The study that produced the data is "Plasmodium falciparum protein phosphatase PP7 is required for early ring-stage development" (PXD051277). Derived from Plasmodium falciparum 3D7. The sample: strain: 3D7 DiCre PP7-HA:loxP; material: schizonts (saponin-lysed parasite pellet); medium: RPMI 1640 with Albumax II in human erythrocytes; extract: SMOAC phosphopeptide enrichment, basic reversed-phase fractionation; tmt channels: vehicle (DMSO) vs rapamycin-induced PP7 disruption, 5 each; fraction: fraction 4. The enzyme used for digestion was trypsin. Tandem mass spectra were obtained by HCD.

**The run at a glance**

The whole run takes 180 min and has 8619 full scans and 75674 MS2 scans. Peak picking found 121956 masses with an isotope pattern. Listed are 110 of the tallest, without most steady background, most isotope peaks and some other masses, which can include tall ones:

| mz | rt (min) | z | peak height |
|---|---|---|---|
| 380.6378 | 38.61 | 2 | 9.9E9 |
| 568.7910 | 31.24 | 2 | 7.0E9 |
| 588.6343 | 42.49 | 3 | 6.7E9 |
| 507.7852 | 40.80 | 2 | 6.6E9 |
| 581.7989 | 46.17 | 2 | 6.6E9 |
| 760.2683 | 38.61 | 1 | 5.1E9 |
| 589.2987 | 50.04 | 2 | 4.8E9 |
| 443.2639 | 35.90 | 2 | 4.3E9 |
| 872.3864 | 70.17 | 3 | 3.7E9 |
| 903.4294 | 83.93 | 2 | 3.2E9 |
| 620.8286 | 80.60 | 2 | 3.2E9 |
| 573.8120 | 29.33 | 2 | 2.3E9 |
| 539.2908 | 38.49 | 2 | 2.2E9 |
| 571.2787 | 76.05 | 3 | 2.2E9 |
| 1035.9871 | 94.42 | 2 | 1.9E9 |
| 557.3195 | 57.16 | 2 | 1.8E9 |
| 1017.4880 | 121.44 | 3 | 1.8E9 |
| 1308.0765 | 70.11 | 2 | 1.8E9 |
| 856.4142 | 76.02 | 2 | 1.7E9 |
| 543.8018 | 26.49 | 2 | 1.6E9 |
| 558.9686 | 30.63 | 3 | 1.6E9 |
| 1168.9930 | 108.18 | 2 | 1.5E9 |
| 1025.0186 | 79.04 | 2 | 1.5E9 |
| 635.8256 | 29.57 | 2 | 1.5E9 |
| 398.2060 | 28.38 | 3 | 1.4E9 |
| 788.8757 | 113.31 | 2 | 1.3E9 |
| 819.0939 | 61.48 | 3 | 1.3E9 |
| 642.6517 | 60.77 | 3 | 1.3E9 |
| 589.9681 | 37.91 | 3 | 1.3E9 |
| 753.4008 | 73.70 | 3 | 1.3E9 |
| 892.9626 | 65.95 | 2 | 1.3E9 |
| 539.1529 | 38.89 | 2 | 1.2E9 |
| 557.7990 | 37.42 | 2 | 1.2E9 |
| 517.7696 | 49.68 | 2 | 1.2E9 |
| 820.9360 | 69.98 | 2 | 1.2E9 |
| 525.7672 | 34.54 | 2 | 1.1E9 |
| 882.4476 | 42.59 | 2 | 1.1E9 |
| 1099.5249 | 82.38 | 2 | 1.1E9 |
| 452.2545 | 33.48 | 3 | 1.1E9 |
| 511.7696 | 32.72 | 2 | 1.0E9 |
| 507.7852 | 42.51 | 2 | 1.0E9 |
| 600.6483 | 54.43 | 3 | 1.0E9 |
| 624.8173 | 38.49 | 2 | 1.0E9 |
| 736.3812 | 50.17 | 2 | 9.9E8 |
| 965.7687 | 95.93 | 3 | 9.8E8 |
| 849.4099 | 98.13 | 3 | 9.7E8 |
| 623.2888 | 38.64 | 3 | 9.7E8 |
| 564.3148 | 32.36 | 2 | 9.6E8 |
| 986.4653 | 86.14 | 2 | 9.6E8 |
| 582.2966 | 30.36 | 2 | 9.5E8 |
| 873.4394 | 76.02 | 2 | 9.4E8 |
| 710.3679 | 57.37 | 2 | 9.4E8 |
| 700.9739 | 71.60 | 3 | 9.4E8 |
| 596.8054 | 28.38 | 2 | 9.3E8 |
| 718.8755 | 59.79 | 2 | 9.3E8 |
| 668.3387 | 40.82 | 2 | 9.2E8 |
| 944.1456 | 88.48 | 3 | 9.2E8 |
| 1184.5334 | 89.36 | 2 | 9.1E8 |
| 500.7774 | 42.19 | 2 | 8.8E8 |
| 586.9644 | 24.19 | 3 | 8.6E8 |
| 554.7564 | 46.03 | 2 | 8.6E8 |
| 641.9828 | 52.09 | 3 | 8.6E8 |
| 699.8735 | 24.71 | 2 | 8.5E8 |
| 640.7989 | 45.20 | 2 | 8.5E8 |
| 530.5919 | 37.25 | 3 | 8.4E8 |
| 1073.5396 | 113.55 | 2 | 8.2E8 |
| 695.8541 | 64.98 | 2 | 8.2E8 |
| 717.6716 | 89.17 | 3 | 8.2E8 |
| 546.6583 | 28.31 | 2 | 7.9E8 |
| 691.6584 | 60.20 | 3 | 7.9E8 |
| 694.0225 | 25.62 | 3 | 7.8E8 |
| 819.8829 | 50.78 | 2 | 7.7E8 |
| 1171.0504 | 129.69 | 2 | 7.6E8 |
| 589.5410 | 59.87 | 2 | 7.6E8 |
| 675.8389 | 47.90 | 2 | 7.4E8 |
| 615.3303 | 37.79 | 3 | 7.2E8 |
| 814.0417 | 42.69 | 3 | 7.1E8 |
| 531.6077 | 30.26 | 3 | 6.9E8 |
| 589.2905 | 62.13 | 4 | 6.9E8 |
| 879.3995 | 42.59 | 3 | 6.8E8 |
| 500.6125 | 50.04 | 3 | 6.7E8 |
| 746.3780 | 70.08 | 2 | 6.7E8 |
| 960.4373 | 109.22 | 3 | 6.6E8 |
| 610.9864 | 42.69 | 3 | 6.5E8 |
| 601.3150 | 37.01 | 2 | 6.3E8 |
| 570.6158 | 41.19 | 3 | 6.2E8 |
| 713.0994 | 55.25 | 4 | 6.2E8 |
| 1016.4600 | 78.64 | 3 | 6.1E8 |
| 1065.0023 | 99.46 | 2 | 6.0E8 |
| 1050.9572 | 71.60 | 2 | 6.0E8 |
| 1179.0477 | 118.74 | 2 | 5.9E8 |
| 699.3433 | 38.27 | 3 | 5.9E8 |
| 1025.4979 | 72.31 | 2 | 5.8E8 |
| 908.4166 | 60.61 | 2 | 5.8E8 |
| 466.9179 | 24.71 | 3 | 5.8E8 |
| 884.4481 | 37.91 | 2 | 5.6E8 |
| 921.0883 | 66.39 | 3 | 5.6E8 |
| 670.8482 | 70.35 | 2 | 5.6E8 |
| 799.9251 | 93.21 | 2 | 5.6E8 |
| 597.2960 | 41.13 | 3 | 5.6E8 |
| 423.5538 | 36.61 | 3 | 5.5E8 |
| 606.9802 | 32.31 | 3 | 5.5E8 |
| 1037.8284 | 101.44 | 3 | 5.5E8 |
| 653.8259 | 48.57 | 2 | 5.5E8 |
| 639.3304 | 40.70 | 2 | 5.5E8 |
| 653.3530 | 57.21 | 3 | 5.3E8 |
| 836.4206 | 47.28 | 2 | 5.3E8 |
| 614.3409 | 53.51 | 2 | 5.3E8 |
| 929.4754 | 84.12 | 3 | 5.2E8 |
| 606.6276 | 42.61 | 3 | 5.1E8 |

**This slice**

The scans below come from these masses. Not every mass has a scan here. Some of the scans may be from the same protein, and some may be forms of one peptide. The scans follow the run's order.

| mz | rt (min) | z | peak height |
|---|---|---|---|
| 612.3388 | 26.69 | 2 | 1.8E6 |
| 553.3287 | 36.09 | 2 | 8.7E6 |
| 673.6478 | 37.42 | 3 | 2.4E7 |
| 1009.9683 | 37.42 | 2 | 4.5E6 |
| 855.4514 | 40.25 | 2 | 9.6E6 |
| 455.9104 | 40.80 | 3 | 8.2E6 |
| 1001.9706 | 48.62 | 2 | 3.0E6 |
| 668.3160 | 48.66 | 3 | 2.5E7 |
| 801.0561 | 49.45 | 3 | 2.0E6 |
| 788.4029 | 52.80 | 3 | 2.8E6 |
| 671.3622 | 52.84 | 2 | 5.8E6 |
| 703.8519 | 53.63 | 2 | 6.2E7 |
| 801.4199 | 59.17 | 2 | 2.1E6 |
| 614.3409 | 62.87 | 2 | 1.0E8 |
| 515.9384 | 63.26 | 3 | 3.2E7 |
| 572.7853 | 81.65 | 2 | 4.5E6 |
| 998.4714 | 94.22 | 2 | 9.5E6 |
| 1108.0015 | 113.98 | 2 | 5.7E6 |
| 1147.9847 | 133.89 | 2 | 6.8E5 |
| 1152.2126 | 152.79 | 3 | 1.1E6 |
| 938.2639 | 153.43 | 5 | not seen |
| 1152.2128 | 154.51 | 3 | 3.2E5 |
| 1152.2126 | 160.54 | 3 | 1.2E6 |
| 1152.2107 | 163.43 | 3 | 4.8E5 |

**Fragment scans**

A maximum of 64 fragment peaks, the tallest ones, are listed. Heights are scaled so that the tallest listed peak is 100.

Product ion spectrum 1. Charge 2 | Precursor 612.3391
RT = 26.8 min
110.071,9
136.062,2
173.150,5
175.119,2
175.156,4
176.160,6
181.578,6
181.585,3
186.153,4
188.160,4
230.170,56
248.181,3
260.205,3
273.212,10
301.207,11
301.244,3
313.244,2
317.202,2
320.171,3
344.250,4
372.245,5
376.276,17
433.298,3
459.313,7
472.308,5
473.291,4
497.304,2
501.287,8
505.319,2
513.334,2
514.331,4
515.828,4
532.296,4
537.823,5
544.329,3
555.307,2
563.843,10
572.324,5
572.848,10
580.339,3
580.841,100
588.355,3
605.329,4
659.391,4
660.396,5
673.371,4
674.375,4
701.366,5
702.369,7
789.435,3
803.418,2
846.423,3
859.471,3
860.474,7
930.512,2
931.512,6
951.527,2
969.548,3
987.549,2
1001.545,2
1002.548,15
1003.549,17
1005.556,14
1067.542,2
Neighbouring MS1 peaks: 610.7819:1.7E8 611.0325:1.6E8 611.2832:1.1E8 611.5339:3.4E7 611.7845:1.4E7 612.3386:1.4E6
Peak identities:
mz,ion
230.170,tag ion
273.212,a1+
301.207,b1+
344.250,a2+
372.245,b2+
376.276,y1+
459.313,y2-CH4SO+
473.291,a3+
501.287,b3+
544.329,a4+
572.324,b4+
580.339,precursor-CH4SO++
588.355,y3-CH4SO+
659.391,y4-CH4SO+
673.371,a5+
701.366,b5+
859.471,y6-CH4SO+
Rank 1: (+229.16)-AAEAEM(+15.99)K(+229.16)
Confidence: very likely, 85%
Other candidates: anything else (long shot, 15%)

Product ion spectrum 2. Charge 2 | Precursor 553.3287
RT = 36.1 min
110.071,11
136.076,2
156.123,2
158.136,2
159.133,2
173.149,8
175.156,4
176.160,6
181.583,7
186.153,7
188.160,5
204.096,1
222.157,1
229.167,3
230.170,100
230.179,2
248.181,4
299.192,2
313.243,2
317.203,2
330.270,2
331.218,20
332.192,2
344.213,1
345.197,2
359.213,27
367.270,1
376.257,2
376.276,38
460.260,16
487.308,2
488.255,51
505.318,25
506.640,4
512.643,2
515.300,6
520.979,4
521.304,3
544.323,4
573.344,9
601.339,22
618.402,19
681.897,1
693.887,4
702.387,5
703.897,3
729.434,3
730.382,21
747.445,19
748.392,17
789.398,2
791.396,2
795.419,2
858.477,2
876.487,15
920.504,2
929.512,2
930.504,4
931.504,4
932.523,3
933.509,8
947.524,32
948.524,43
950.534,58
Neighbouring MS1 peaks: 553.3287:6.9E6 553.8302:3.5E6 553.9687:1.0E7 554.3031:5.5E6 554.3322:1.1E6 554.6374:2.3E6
Peak identities: no ion series assigned
Rank 1: not identified

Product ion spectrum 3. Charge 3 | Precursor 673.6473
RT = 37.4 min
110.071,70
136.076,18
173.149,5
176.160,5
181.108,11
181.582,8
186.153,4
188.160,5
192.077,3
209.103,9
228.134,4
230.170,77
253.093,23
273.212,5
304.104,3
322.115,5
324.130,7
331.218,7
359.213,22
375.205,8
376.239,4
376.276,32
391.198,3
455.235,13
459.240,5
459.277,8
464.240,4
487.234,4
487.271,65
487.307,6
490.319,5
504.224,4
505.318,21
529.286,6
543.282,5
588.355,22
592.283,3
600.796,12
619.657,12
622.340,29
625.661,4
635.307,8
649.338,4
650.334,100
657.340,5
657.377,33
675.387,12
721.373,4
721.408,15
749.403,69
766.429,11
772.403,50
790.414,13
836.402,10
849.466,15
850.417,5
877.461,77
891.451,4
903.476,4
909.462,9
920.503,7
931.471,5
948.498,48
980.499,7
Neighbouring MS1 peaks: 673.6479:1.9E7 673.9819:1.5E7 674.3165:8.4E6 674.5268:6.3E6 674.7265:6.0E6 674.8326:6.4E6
Peak identities:
mz,ion
110.071,imm. H
136.076,imm. Y
181.108,internal-AH-CO
209.103,internal-AH
228.134,internal-VQ
230.170,tag ion
253.093,internal-HD
324.130,internal-AHD
331.218,a1+
359.213,b1+
376.276,y1+
391.198,internal-QYV
459.277,a2+
487.234,y6-H3PO4++
487.271,b2+
487.307,y2-H2O+
505.318,y2+
543.282,b7++
588.355,y3-CH4SO+
592.283,b8-NH3++
600.796,b8++
622.340,a3+
635.307,b9-H3PO4++
650.334,b3+
721.373,y4-H3PO4+
721.408,a4+
749.403,b4+
836.402,y5-H3PO4+
849.466,a5+
877.461,b5+
920.503,a6+
931.471,b6-NH3+
948.498,b6+
Rank 1: (+229.16)-EQYVQAHDS(+79.97)M(+15.99)EK(+229.16)
Confidence: near certain, 99%

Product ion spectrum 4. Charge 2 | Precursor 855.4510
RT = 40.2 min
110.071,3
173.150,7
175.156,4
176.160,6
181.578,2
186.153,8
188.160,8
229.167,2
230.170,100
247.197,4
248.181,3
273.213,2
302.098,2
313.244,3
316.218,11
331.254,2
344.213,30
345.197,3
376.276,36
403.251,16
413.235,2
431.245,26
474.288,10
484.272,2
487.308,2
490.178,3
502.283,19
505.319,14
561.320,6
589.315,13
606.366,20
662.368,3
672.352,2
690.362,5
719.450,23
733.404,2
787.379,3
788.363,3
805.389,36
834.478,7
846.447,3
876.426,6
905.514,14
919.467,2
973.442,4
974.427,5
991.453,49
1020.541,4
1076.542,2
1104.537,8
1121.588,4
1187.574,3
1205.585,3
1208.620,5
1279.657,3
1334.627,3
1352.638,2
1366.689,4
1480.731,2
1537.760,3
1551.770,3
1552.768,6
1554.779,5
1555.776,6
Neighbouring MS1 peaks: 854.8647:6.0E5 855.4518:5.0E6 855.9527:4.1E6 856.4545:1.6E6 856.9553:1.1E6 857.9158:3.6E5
Peak identities:
mz,ion
230.170,tag ion
302.098,internal-DAD
316.218,a1+
344.213,b1+
376.276,y1+
403.251,a2+
413.235,b2-H2O+
431.245,b2+
474.288,a3+
484.272,b3-H2O+
487.308,y2-H2O+
502.283,b3+
505.319,y2+
561.320,a4+
589.315,b4+
606.366,y3+
662.368,a5+
672.352,b5-H2O+
690.362,b5+
719.450,y4+
787.379,b6-H2O+
788.363,b6-NH3+
805.389,b6+
834.478,y5+
846.447,precursor-H2O++
876.426,b7+
905.514,y6+
973.442,b8-H2O+
974.427,b8-NH3+
991.453,b8+
1020.541,y7+
1076.542,a9+
1104.537,b9+
1121.588,y8+
1187.574,b10-H2O+
1205.585,b10+
1208.620,y9+
1279.657,y10+
1334.627,b11+
1366.689,y11+
Rank 1: (+229.16)-NSASTDADITEK(+229.16)
Confidence: near certain, 99%

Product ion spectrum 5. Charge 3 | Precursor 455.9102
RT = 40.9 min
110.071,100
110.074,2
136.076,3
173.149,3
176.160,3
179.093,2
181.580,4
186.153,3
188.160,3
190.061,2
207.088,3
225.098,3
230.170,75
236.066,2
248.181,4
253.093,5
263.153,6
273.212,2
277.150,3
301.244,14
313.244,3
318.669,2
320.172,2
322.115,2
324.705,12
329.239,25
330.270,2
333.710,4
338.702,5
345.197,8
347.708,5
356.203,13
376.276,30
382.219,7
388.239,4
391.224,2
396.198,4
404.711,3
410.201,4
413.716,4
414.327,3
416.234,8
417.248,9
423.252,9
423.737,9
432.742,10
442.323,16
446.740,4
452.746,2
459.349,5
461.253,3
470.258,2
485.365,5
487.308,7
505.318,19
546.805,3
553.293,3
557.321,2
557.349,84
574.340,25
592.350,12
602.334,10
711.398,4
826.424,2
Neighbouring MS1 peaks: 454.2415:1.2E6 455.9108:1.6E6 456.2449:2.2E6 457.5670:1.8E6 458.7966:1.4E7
Peak identities:
mz,ion
110.071,imm. H
225.098,internal-DH-CO
230.170,tag ion
253.093,internal-DH
301.244,a1+
329.239,b1+
338.702,b4-H2O++
347.708,b4++
356.203,y4-H3PO4++
376.276,y1+
382.219,b5-H3PO4++
413.716,y5-H3PO4++
414.327,a2+
423.252,precursor-H3PO4+++
442.323,b2+
446.740,b6-H3PO4++
470.258,y6-H3PO4++
487.308,y2-H2O+
505.318,y2+
557.349,b3+
574.340,y3-H3PO4+
711.398,y4-H3PO4+
826.424,y5-H3PO4+
Rank 1: (+229.16)-VLDHS(+79.97)EK(+229.16)
Confidence: near certain, 99%

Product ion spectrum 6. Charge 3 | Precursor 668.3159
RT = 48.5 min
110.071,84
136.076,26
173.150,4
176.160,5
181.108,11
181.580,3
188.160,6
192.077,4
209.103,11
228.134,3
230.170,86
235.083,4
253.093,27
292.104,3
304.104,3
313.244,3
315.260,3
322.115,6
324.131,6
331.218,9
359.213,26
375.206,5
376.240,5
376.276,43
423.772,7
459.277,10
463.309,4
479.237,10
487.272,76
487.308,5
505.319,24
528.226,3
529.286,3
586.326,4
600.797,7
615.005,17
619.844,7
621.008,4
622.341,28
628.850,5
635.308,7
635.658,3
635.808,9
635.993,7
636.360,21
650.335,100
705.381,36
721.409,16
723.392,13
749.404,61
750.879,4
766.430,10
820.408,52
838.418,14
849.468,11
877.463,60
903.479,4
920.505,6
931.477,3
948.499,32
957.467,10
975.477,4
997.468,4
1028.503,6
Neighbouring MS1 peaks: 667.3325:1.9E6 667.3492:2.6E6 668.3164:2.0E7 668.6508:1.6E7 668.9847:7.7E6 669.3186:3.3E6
Compared with scan 3, this peptide measures about 15.99 Da lighter. Shared peaks include that scan's b2+, b3+, b4+, b5+, b6+, b8++, y1+ and y2+.
Peak identities:
mz,ion
110.071,imm. H
136.076,imm. Y
181.108,internal-AH-CO
209.103,internal-AH
228.134,internal-VQ
230.170,tag ion
253.093,internal-HD
324.131,internal-AHD
331.218,a1+
359.213,b1+
376.276,y1+
459.277,a2+
479.237,y6-H3PO4++
487.272,b2+
487.308,y2-H2O+
505.319,y2+
528.226,y6++
600.797,b8++
622.341,a3+
635.308,b9-H3PO4++
635.658,precursor-H3PO4+++
635.808,b9-H3PO4++ isotope
636.360,y3+
650.335,b3+
705.381,y4-H3PO4+
721.409,a4+
749.404,b4+
820.408,y5-H3PO4+
849.468,a5+
877.463,b5+
920.505,a6+
931.477,b6-NH3+
948.499,b6+
957.467,y6-H3PO4+
1028.503,y7-H3PO4+
Rank 1: (+229.16)-EQYVQAHDS(+79.97)MEK(+229.16)
Confidence: near certain, 99%

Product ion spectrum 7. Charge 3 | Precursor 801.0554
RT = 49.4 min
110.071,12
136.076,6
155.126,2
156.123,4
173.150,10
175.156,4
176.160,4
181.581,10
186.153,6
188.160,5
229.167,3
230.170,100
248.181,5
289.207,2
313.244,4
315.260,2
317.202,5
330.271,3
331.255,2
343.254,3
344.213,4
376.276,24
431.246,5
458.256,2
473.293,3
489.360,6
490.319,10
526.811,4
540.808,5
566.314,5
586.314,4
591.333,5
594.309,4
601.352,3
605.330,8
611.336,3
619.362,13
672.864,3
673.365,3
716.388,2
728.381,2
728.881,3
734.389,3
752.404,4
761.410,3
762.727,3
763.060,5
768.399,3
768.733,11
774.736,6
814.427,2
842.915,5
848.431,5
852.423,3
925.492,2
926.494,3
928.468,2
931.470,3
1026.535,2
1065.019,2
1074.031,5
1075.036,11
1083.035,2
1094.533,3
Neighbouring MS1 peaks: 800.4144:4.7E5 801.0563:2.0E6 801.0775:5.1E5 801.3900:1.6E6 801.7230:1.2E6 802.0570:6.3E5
Peak identities:
mz,ion
136.076,imm. Y
230.170,tag ion
289.207,a1+
317.202,b1+
376.276,y1+
431.246,b2+
473.293,y2-NH3+
490.319,y2+
540.808,b5++
566.314,a3+
594.309,b3+
601.352,y3-H2O+
605.330,b6++
619.362,y3+
728.381,b8-H3PO4++
728.881,b8-H3PO4++ isotope
734.389,y4+
768.399,precursor-H3PO4+++
842.915,b10-H3PO4++
848.431,y5+
931.470,y6-H3PO4+
1094.533,y7-H3PO4+
Rank 1: (+229.16)-SNYK(+229.16)EEYT(+79.97)NDENK(+229.16)
Confidence: near certain, 99%

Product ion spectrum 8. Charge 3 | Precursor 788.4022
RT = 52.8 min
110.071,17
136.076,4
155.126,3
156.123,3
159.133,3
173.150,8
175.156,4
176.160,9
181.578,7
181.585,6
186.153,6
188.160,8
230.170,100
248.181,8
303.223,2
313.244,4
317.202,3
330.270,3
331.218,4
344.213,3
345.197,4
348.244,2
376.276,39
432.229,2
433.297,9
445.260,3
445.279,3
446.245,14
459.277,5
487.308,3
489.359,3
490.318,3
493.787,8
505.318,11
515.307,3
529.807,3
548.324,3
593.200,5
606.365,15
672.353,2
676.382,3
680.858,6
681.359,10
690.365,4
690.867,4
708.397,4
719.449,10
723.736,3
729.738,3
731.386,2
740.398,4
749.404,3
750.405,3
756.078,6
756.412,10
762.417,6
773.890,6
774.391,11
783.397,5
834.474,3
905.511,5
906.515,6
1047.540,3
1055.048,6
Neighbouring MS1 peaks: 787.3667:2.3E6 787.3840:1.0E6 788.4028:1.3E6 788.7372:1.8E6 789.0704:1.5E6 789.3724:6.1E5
Against scan 4, this peptide measures about 653.30 Da heavier. The peaks in common include that scan's y1+, y2+, y3+, y4+, y5+ and y6+.
Peak identities:
mz,ion
230.170,tag ion
303.223,a1+
331.218,b1+
376.276,y1+
446.245,b2+
459.277,b4++
487.308,y2-H2O+
493.787,b5-H3PO4++
505.318,y2+
606.365,y3+
680.858,b9-H3PO4++
681.359,b9-H3PO4++ isotope
719.449,y4+
773.890,b11-H3PO4++
834.474,y5+
905.511,y6+
Rank 1: (+229.16)-TDK(+229.16)NS(+79.97)ASTDADITEK(+229.16)
Confidence: very likely, 90%
Other candidates: (+229.16)-TDK(+229.16)NSAS(+79.97)TDADITEK(+229.16) (long shot, 5%)

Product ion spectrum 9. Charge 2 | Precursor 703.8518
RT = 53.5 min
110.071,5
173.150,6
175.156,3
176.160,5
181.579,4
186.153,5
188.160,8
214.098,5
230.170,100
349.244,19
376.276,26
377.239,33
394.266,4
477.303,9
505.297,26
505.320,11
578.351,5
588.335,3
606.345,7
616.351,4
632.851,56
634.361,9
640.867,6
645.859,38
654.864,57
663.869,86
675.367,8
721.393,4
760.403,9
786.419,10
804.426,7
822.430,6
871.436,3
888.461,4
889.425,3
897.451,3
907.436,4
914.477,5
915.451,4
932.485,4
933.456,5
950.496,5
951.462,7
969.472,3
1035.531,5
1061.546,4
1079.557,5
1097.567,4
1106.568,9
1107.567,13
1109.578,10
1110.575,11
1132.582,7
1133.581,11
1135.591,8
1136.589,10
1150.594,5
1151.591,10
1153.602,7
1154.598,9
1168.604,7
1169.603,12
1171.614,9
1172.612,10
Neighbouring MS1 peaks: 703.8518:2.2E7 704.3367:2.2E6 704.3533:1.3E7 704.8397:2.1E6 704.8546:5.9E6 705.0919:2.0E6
Peak identities:
mz,ion
230.170,tag ion
349.244,a1+
376.276,y1+
377.239,b1+
477.303,a2+
505.297,b2+
505.320,y2+
578.351,a3+
588.335,b3-H2O+
606.345,b3+
616.351,y3-H2O+
634.361,y3+
654.864,precursor-H3PO4++
675.367,b4-H3PO4+
804.426,y5-H3PO4+
932.485,y6-H3PO4+
933.456,b6-H3PO4+
Rank 1: (+229.16)-FQTS(+79.97)EEK(+229.16)
Confidence: toss-up, 50%
Other candidates: (+229.16)-FQT(+79.97)SEEK(+229.16) (toss-up, 45%)

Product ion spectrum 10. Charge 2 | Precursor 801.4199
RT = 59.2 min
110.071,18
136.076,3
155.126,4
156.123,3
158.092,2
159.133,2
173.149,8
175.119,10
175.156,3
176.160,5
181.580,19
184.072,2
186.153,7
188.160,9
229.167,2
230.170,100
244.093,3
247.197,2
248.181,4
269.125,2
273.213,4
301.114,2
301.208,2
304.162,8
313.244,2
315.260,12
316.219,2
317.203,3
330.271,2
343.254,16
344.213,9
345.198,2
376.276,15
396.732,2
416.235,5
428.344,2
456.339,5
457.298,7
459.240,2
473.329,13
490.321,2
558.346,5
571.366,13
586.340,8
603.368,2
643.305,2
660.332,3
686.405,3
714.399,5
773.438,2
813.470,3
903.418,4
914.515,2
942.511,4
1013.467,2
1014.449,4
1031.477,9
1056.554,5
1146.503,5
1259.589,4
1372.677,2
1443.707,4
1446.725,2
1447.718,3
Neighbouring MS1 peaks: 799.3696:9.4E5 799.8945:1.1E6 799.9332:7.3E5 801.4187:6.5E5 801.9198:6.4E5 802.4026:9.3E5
Peak identities:
mz,ion
158.092,y1-NH3+
175.119,y1+
230.170,tag ion
244.093,internal-GGE
301.114,internal-DQG
304.162,y2+
315.260,a1+
343.254,b1+
428.344,a2+
456.339,b2+
571.366,b3+
643.305,y5-NH3+
660.332,y5+
813.470,b6+
903.418,y8+
914.515,a7+
942.511,b7+
1013.467,y9-H2O+
1014.449,y9-NH3+
1031.477,y9+
1056.554,b8+
1146.503,y10+
1259.589,y11+
Rank 1: (+229.16)-LIDQGGENLEER
Confidence: near certain, 99%

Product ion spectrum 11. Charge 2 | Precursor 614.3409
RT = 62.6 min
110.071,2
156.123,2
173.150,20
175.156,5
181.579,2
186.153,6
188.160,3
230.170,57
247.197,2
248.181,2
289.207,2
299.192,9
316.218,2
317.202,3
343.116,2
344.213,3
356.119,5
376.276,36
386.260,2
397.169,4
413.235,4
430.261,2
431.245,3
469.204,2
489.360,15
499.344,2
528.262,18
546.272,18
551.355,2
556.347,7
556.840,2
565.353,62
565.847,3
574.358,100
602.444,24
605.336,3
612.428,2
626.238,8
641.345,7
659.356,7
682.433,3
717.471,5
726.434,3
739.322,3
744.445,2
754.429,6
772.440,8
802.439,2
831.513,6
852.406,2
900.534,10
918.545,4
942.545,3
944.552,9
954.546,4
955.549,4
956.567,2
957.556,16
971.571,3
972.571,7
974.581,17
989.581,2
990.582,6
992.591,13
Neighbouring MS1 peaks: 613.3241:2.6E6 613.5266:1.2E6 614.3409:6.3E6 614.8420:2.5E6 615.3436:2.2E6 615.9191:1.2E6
Peak identities:
mz,ion
230.170,tag ion
376.276,y1+
397.169,b1+
413.235,b3-H3PO4+
489.360,y2+
528.262,b4-H3PO4+
565.353,precursor-H3PO4++
602.444,y3+
605.336,precursor-H2O++
626.238,b4+
641.345,b5-H3PO4+
717.471,y4+
739.322,b5+
754.429,b6-H3PO4+
831.513,y6+
852.406,b6+
Rank 1: (+229.16)-S(+79.97)GGDIIK(+229.16)
Confidence: near certain, 99%

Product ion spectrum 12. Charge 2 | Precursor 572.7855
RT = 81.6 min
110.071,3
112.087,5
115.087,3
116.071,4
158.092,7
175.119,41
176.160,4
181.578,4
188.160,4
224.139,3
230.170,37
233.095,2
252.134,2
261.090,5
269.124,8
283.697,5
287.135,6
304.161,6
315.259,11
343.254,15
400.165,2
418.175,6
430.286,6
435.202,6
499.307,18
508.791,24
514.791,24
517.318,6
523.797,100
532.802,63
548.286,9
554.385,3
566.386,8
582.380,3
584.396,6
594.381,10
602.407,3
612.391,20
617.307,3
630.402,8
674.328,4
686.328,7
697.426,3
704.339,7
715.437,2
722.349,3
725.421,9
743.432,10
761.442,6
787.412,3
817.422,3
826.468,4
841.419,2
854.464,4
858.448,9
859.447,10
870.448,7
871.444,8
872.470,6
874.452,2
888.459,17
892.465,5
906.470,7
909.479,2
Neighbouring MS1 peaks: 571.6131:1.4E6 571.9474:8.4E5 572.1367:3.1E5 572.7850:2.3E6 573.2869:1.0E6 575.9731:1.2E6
Peak identities:
mz,ion
112.087,imm. R-NH3
158.092,y1-NH3+
175.119,y1+
230.170,tag ion
233.095,internal-ME-CO
261.090,internal-ME
287.135,y2-NH3+
304.161,y2+
315.259,a1+
343.254,b1+
418.175,y3-NH3+
430.286,b2+
435.202,y3+
499.307,b3-H3PO4+
523.797,precursor-H3PO4++
548.286,y4+
612.391,b4-H3PO4+
617.307,y5-H3PO4+
704.339,y6-H3PO4+
743.432,b5-H3PO4+
872.470,b6-H3PO4+
Rank 1: (+229.16)-LSS(+79.97)IMER
Confidence: near certain, 99%

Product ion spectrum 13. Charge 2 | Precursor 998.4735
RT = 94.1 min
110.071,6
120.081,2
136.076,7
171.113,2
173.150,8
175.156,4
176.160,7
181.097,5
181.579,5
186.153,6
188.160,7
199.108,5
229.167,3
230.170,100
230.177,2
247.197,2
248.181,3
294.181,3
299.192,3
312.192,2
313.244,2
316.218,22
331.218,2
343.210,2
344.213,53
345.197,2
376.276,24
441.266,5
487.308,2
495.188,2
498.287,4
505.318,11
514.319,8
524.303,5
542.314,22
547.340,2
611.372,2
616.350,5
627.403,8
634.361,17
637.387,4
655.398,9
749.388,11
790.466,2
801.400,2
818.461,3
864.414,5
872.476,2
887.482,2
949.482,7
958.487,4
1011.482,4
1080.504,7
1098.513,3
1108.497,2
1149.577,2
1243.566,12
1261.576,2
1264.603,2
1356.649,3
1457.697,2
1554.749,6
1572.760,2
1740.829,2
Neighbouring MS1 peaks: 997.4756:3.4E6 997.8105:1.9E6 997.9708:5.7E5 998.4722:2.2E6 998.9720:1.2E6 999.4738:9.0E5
Peak identities:
mz,ion
120.081,imm. F
136.076,imm. Y
171.113,internal-PT-CO
181.097,internal-PT-H2O
199.108,internal-PT
230.170,tag ion
294.181,internal-PTI-H2O
312.192,internal-PTI
316.218,a1+
344.213,b1+
376.276,y1+
441.266,b2+
487.308,y2-H2O+
505.318,y2+
514.319,a3+
524.303,b3-H2O+
542.314,b3+
616.350,y3-H2O+
627.403,a4+
634.361,y3+
637.387,b4-H2O+
655.398,b4+
749.388,y4+
790.466,a5+
818.461,b5+
864.414,y5+
887.482,b6-H3PO4+
949.482,precursor-H3PO4++
1011.482,y6+
1080.504,y7-H3PO4+
1149.577,b8-H3PO4+
1243.566,y8-H3PO4+
1264.603,b9-H3PO4+
1356.649,y9-H3PO4+
1457.697,y10-H3PO4+
1554.749,y11-H3PO4+
Rank 1: (+229.16)-NPTIYS(+79.97)FDDEEK(+229.16)
Confidence: near certain, 99%

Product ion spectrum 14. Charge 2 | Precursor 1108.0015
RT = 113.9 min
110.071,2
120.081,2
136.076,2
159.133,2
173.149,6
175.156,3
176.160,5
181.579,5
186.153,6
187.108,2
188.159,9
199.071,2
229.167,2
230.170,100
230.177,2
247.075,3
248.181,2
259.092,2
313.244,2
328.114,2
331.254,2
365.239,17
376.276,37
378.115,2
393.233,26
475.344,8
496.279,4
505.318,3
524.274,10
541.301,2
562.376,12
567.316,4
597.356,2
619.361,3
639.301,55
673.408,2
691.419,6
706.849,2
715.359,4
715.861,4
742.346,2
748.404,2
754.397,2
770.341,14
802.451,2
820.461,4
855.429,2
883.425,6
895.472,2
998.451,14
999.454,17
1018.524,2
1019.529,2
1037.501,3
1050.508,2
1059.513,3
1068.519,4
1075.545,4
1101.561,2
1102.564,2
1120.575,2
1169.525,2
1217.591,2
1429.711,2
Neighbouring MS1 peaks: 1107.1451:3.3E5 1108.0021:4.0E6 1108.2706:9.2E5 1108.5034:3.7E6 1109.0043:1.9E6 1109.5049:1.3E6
Peak identities:
mz,ion
136.076,imm. Y
187.108,internal-SV
230.170,tag ion
247.075,internal-MD
259.092,internal-EE
365.239,a1+
376.276,y1+
378.115,internal-MDM
393.233,b1+
475.344,y2+
496.279,a2+
524.274,b2+
562.376,y3+
639.301,b3+
673.408,y4-H2O+
691.419,y4+
742.346,a4+
770.341,b4+
802.451,y5-H2O+
820.461,y5+
855.429,a5+
883.425,b5+
998.451,b6+
999.454,b6+ isotope
1018.524,y7-H3PO4+
Rank 1: (+229.16)-YMDMLDTS(+79.97)EEESVK(+229.16)
Confidence: likely, 75%
Other candidates: (+229.16)-YMDMLDT(+79.97)SEEESVK(+229.16) (long shot, 25%)

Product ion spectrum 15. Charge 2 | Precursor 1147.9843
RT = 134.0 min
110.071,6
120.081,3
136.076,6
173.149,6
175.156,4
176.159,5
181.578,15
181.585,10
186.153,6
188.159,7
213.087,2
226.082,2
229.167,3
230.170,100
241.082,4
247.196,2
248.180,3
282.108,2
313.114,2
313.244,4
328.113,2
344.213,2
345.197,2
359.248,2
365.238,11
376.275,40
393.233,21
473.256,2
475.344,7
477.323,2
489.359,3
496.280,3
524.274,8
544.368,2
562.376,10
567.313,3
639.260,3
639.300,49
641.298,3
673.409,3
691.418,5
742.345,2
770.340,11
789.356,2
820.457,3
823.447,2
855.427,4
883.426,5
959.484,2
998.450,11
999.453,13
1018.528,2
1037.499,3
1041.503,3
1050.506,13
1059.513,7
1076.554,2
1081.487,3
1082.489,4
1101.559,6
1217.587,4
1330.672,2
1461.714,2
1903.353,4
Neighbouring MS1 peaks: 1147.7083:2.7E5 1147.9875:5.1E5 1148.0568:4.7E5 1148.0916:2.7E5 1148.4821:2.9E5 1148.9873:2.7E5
Peak identities:
mz,ion
136.076,imm. Y
230.170,tag ion
359.248,y1-NH3+
365.238,a1+
376.275,y1+
393.233,b1+
475.344,y2+
496.280,a2+
524.274,b2+
544.368,y3-H2O+
562.376,y3+
639.300,b3+
673.409,y4-H2O+
691.418,y4+
742.345,a4+
770.340,b4+
820.457,y5+
855.427,a5+
883.426,b5+
998.450,b6+
999.453,b6+ isotope
1018.528,y7-H3PO4+
1081.487,b7-H3PO4+
Rank 1: (+229.16)-YMDMLDT(+79.97)S(+79.97)EEESVK(+229.16)
Confidence: near certain, 99%

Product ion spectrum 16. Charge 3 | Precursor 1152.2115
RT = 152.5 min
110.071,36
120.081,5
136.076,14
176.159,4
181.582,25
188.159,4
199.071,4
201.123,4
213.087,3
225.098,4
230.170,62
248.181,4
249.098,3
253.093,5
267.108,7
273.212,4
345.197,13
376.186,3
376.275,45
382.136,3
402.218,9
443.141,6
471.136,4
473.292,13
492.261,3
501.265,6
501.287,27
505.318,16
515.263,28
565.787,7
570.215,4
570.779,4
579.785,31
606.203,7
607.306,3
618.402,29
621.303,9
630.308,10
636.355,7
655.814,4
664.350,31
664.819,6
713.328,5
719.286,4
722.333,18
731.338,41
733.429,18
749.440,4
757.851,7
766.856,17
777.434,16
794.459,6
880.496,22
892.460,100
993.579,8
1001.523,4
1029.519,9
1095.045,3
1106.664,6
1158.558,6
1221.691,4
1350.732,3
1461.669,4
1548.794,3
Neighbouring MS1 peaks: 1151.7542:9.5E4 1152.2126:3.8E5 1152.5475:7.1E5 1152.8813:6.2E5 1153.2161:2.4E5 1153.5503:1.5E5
Peak identities:
mz,ion
110.071,imm. H
120.081,imm. F
136.076,imm. Y
225.098,internal-DH-CO
230.170,tag ion
249.098,internal-HE-H2O
253.093,internal-DH
267.108,internal-HE
345.197,b1+
376.186,internal-LFD
376.275,y1+
382.136,internal-DHE
402.218,b2+
473.292,a3+
501.287,b3+
505.318,y2+
515.263,b7++
570.779,b8-H2O++
579.785,b8++
618.402,y3+
621.303,b9-H2O++
630.308,b9++
636.355,a4+
664.350,b4+
664.819,b10-H2O++
722.333,b11-H2O++
731.338,b11++
733.429,y4+
749.440,a5+
757.851,b12-H2O++
766.856,b12++
777.434,b5+
880.496,y5+
892.460,b6+
993.579,y6+
1001.523,a7+
1029.519,b7+
1106.664,y7+
1158.558,b8+
1221.691,y8+
1350.732,y9+
1461.669,b11+
1548.794,y11-H3PO4+
Rank 1: (+229.16)-DGVYLDHETSDALYT(+79.97)DEDLLFDLEK(+229.16)
Confidence: toss-up, 55%
Other candidates: (+229.16)-DGVYLDHETSDALY(+79.97)TDEDLLFDLEK(+229.16) (long shot, 30%); (+229.16)-DGVYLDHETS(+79.97)DALYTDEDLLFDLEK(+229.16) (long shot, 10%); (+229.16)-DGVYLDHET(+79.97)SDALYTDEDLLFDLEK(+229.16) (long shot, 5%)

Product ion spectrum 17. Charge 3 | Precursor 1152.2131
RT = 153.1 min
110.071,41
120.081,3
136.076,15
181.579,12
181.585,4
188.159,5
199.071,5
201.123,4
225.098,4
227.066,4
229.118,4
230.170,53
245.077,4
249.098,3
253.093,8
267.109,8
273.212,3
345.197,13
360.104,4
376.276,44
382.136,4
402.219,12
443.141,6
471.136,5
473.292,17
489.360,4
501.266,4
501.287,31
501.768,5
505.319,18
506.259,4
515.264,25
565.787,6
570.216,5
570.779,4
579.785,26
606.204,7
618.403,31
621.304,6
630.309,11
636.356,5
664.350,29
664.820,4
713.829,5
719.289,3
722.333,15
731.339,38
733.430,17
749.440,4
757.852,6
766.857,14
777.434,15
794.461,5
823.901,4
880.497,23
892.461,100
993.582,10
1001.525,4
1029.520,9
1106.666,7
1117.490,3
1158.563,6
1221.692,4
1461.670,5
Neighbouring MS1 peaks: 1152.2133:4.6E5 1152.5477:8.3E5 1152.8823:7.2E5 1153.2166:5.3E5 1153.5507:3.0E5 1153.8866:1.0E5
Peak identities:
mz,ion
110.071,imm. H
120.081,imm. F
136.076,imm. Y
201.123,internal-LD-CO
225.098,internal-DH-CO
227.066,internal-DE-H2O
229.118,internal-LD
230.170,tag ion
245.077,internal-DE
249.098,internal-HE-H2O
253.093,internal-DH
267.109,internal-HE
345.197,b1+
360.104,internal-DED
376.276,y1+
382.136,internal-DHE
402.219,b2+
473.292,a3+
501.287,b3+
505.319,y2+
506.259,b7-H2O++
515.264,b7++
570.779,b8-H2O++
579.785,b8++
618.403,y3+
621.304,b9-H2O++
630.309,b9++
636.356,a4+
664.350,b4+
664.820,b10-H2O++
722.333,b11-H2O++
731.339,b11++
733.430,y4+
749.440,a5+
757.852,b12-H2O++
766.857,b12++
777.434,b5+
880.497,y5+
892.461,b6+
993.582,y6+
1001.525,a7+
1029.520,b7+
1106.666,y7+
1158.563,b8+
1221.692,y8+
1461.670,b11+
Rank 1: (+229.16)-DGVYLDHETSDALY(+79.97)TDEDLLFDLEK(+229.16)
Confidence: toss-up, 40%
Other candidates: (+229.16)-DGVYLDHETSDALYT(+79.97)DEDLLFDLEK(+229.16) (toss-up, 40%); (+229.16)-DGVYLDHETS(+79.97)DALYTDEDLLFDLEK(+229.16) (long shot, 10%); (+229.16)-DGVYLDHET(+79.97)SDALYTDEDLLFDLEK(+229.16) (long shot, 5%)

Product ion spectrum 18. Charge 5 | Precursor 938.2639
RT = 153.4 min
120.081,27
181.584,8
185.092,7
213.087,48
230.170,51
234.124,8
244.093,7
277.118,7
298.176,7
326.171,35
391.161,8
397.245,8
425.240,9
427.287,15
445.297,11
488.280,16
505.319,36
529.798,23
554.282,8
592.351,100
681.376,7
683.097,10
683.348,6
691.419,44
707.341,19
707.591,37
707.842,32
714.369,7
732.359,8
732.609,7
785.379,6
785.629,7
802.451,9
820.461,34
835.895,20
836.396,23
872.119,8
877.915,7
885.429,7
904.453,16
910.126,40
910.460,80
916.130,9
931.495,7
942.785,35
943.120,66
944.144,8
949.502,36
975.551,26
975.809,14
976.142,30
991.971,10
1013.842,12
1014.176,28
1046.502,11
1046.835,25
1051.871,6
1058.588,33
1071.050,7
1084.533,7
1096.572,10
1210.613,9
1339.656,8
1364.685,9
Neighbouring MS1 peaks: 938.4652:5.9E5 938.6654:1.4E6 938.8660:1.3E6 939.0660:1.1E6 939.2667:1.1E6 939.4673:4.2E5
Peak identities: no ion series assigned
Rank 1: unknown

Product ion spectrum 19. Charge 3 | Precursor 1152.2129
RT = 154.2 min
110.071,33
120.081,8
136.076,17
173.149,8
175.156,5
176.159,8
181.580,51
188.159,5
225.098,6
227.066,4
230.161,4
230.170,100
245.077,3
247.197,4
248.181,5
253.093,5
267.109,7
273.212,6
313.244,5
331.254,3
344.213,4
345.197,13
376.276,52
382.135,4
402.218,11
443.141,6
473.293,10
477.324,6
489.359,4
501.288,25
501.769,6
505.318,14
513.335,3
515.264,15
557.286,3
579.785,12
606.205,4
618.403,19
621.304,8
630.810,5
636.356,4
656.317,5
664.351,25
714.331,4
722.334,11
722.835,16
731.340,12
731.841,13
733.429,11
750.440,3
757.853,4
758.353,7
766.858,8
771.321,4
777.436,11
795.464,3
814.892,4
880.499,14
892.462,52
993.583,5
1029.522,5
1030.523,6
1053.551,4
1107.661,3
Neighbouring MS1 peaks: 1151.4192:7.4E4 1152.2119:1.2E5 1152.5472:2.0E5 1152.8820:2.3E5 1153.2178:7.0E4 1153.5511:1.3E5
Peak identities:
mz,ion
110.071,imm. H
120.081,imm. F
136.076,imm. Y
225.098,internal-DH-CO
227.066,internal-DE-H2O
230.170,tag ion
245.077,internal-DE
253.093,internal-DH
267.109,internal-HE
345.197,b1+
376.276,y1+
382.135,internal-DHE
402.218,b2+
473.293,a3+
501.288,b3+
505.318,y2+
515.264,b7++
579.785,b8++
618.403,y3+
621.304,b9-H3PO4++
636.356,a4+
664.351,b4+
722.334,b11-H3PO4++
722.835,b11-H3PO4++ isotope
733.429,y4+
757.853,b12-H3PO4++
758.353,b12-H3PO4++ isotope
771.321,b11++
777.436,b5+
880.499,y5+
892.462,b6+
993.583,y6+
1029.522,b7+
1030.523,b7+ isotope
Rank 1: (+229.16)-DGVYLDHET(+79.97)SDALYTDEDLLFDLEK(+229.16)
Confidence: very likely, 85%
Other candidates: (+229.16)-DGVYLDHETS(+79.97)DALYTDEDLLFDLEK(+229.16) (long shot, 10%)

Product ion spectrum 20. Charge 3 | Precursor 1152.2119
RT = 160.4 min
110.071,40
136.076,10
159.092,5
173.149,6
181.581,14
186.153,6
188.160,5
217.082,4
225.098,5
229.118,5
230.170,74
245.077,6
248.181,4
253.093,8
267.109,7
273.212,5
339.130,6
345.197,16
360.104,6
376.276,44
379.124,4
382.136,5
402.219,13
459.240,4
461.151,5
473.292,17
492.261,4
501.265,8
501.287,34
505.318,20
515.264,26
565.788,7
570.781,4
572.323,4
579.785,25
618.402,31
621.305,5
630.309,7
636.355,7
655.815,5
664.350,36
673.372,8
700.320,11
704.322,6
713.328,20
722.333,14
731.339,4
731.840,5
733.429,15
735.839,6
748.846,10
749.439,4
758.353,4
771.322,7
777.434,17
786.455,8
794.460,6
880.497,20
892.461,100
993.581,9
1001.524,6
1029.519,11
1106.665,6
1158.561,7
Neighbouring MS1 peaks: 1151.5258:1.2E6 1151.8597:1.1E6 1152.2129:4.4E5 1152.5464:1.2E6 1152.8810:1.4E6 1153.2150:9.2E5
Peak identities:
mz,ion
110.071,imm. H
136.076,imm. Y
217.082,internal-TD
225.098,internal-DH-CO
229.118,internal-LD
230.170,tag ion
245.077,internal-DE
253.093,internal-DH
267.109,internal-HE
345.197,b1+
360.104,internal-DED
376.276,y1+
382.136,internal-DHE
402.219,b2+
461.151,internal-TDED
473.292,a3+
501.287,b3+
505.318,y2+
515.264,b7++
570.781,b8-H2O++
579.785,b8++
618.402,y3+
621.305,b9-H3PO4++
636.355,a4+
664.350,b4+
722.333,b11-H3PO4++
733.429,y4+
749.439,a5+
771.322,b11++
777.434,b5+
880.497,y5+
892.461,b6+
993.581,y6+
1001.524,a7+
1029.519,b7+
1106.665,y7+
1158.561,b8+
Rank 1: (+229.16)-DGVYLDHET(+79.97)SDALYTDEDLLFDLEK(+229.16)
Confidence: toss-up, 45%
Other candidates: (+229.16)-DGVYLDHETS(+79.97)DALYTDEDLLFDLEK(+229.16) (toss-up, 45%)

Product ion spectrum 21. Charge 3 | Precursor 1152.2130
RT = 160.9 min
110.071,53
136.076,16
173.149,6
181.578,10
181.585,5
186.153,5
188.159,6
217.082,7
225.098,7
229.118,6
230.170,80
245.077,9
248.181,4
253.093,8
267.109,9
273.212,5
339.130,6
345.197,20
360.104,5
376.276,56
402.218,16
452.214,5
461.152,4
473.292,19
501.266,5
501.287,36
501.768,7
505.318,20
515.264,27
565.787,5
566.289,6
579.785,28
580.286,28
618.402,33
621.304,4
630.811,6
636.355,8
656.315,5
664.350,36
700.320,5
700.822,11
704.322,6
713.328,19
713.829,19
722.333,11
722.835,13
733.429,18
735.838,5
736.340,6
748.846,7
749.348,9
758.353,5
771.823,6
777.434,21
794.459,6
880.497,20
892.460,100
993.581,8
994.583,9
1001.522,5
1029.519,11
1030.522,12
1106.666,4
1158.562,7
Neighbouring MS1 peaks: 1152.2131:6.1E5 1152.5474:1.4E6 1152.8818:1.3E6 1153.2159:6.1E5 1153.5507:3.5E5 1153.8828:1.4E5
The same precursor as scan 19, but 7 min later. Recurring here: scan 19's b7++, b8++, y1+, y2+, y3+, y4+, y5+ and y6+.
Peak identities:
mz,ion
110.071,imm. H
136.076,imm. Y
217.082,internal-TD
225.098,internal-DH-CO
229.118,internal-LD
230.170,tag ion
245.077,internal-DE
253.093,internal-DH
267.109,internal-HE
345.197,b1+
360.104,internal-DED
376.276,y1+
402.218,b2+
461.152,internal-TDED
473.292,a3+
501.287,b3+
505.318,y2+
515.264,b7++
579.785,b8++
580.286,b8++ isotope
618.402,y3+
621.304,b9-H3PO4++
636.355,a4+
664.350,b4+
722.333,b11-H3PO4++
722.835,b11-H3PO4++ isotope
733.429,y4+
777.434,b5+
880.497,y5+
892.460,b6+
993.581,y6+
994.583,y6+ isotope
1001.522,a7+
1029.519,b7+
1030.522,b7+ isotope
1106.666,y7+
1158.562,b8+
Rank 1: (+229.16)-DGVYLDHET(+79.97)SDALYTDEDLLFDLEK(+229.16)
Confidence: very likely, 85%
Other candidates: (+229.16)-DGVYLDHETS(+79.97)DALYTDEDLLFDLEK(+229.16) (long shot, 15%)

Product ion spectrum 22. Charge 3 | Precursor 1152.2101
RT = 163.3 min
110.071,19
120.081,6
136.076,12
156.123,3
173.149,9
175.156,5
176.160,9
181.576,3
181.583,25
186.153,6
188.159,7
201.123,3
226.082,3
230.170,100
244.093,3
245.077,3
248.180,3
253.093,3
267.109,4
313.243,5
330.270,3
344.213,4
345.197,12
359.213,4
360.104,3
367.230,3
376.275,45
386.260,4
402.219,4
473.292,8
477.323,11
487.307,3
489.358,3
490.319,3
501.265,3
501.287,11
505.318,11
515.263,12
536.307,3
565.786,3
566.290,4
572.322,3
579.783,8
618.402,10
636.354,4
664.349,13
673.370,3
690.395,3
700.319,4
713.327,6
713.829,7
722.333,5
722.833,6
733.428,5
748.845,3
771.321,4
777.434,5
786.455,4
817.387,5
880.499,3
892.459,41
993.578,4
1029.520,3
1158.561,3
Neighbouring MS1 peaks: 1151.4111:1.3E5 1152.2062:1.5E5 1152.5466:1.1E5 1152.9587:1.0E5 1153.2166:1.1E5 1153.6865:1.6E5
The same precursor as scan 19, but 9 min later. A modification may sit on another residue here, which would move the fragments between the two sites. The peaks in common include scan 19's b8++, b11++, y1+, y2+, y3+, y4+, y5+ and y6+.
Peak identities:
mz,ion
110.071,imm. H
120.081,imm. F
136.076,imm. Y
230.170,tag ion
245.077,internal-DE
253.093,internal-DH
267.109,internal-HE
345.197,b1+
360.104,internal-DED
376.275,y1+
402.219,b2+
473.292,a3+
487.307,y2-H2O+
501.287,b3+
505.318,y2+
515.263,b7++
579.783,b8++
618.402,y3+
636.354,a4+
664.349,b4+
722.333,b11-H3PO4++
722.833,b11-H3PO4++ isotope
733.428,y4+
771.321,b11++
777.434,b5+
880.499,y5+
892.459,b6+
993.578,y6+
1029.520,b7+
1158.561,b8+
Rank 1: (+229.16)-DGVYLDHETS(+79.97)DALYTDEDLLFDLEK(+229.16)
Confidence: toss-up, 50%
Other candidates: (+229.16)-DGVYLDHET(+79.97)SDALYTDEDLLFDLEK(+229.16) (toss-up, 45%)

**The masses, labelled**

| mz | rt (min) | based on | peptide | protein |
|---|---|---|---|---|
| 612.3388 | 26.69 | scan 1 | (+229.16)-AAEAEM(+15.99)K(+229.16) | Ring-infected erythrocyte surface antigen (Q8I0U6) |
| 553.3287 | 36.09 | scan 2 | not assigned | - |
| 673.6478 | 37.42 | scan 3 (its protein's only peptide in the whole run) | (+229.16)-EQYVQAHDS(+79.97)M(+15.99)EK(+229.16) | Mediator of RNA polymerase II transcription subunit 11, putative (C0H4C7) (rests on one peptide) |
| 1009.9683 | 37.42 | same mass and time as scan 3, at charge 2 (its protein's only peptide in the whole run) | (+229.16)-EQYVQAHDS(+79.97)M(+15.99)EK(+229.16) | Mediator of RNA polymerase II transcription subunit 11, putative (C0H4C7) (rests on one peptide) |
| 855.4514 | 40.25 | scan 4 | (+229.16)-NSASTDADITEK(+229.16) | 60S ribosomal protein L3 (Q8IJC6) |
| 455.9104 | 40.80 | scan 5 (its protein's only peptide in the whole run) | (+229.16)-VLDHS(+79.97)EK(+229.16) | Uncharacterized protein (Q8IK70) (rests on one peptide) |
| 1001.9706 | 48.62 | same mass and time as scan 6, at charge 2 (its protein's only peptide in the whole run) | (+229.16)-EQYVQAHDS(+79.97)MEK(+229.16) | Mediator of RNA polymerase II transcription subunit 11, putative (C0H4C7) (rests on one peptide) |
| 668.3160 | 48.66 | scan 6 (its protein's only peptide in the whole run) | (+229.16)-EQYVQAHDS(+79.97)MEK(+229.16) | Mediator of RNA polymerase II transcription subunit 11, putative (C0H4C7) (rests on one peptide) |
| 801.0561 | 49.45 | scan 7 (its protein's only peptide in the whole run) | (+229.16)-SNYK(+229.16)EEYT(+79.97)NDENK(+229.16) | Serine/threonine protein kinase VPS15, putative (Q8IB64) (rests on one peptide) |
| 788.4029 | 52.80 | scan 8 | (+229.16)-TDK(+229.16)NS(+79.97)ASTDADITEK(+229.16) (site uncertain) | 60S ribosomal protein L3 (Q8IJC6) |
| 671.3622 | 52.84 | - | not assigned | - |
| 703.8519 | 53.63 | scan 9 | (+229.16)-FQTS(+79.97)EEK(+229.16) (site uncertain) | 60S ribosomal protein L3 (Q8IJC6) |
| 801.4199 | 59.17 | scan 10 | (+229.16)-LIDQGGENLEER | Ring-infected erythrocyte surface antigen (Q8I0U6) |
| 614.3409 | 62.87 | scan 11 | (+229.16)-S(+79.97)GGDIIK(+229.16) | Ring-infected erythrocyte surface antigen (Q8I0U6) |
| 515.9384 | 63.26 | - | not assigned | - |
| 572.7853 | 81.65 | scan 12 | (+229.16)-LSS(+79.97)IMER | Ring-infected erythrocyte surface antigen (Q8I0U6) |
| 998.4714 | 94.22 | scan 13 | (+229.16)-NPTIYS(+79.97)FDDEEK(+229.16) | Ring-infected erythrocyte surface antigen (Q8I0U6) |
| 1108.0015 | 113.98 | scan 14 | (+229.16)-YMDMLDTS(+79.97)EEESVK(+229.16) (site uncertain) | Ring-infected erythrocyte surface antigen (Q8I0U6) |
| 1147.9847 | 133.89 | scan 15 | (+229.16)-YMDMLDT(+79.97)S(+79.97)EEESVK(+229.16) | Ring-infected erythrocyte surface antigen (Q8I0U6) |
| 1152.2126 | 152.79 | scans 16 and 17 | (+229.16)-DGVYLDHETSDALYT(+79.97)DEDLLFDLEK(+229.16) (site uncertain) | Ring-infected erythrocyte surface antigen (Q8I0U6) |
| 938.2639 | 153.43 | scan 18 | not assigned | - |
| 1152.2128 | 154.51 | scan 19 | (+229.16)-DGVYLDHET(+79.97)SDALYTDEDLLFDLEK(+229.16) (site uncertain) | Ring-infected erythrocyte surface antigen (Q8I0U6) |
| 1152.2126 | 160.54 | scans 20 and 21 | (+229.16)-DGVYLDHET(+79.97)SDALYTDEDLLFDLEK(+229.16) (site uncertain) | Ring-infected erythrocyte surface antigen (Q8I0U6) |
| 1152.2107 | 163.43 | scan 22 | (+229.16)-DGVYLDHETS(+79.97)DALYTDEDLLFDLEK(+229.16) (site uncertain) | Ring-infected erythrocyte surface antigen (Q8I0U6) |

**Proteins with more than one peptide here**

- Scans 1, 10, 11, 12, 13, 14, 15, 16, 17, 19, 20, 21 and 22: 7 peptides of Ring-infected erythrocyte surface antigen (PF3D7_0102200, Q8I0U6). These scans cover residues 25-36, 184-190, 242-253, 321-327, 396-420, 423-436 and 837-843 of its 1085 residues.
- Scans 4, 8 and 9: 3 peptides of 60S ribosomal protein L3 (PF3D7_1027800, Q8IJC6). These scans cover residues 286-300 and 367-373 of its 386 residues.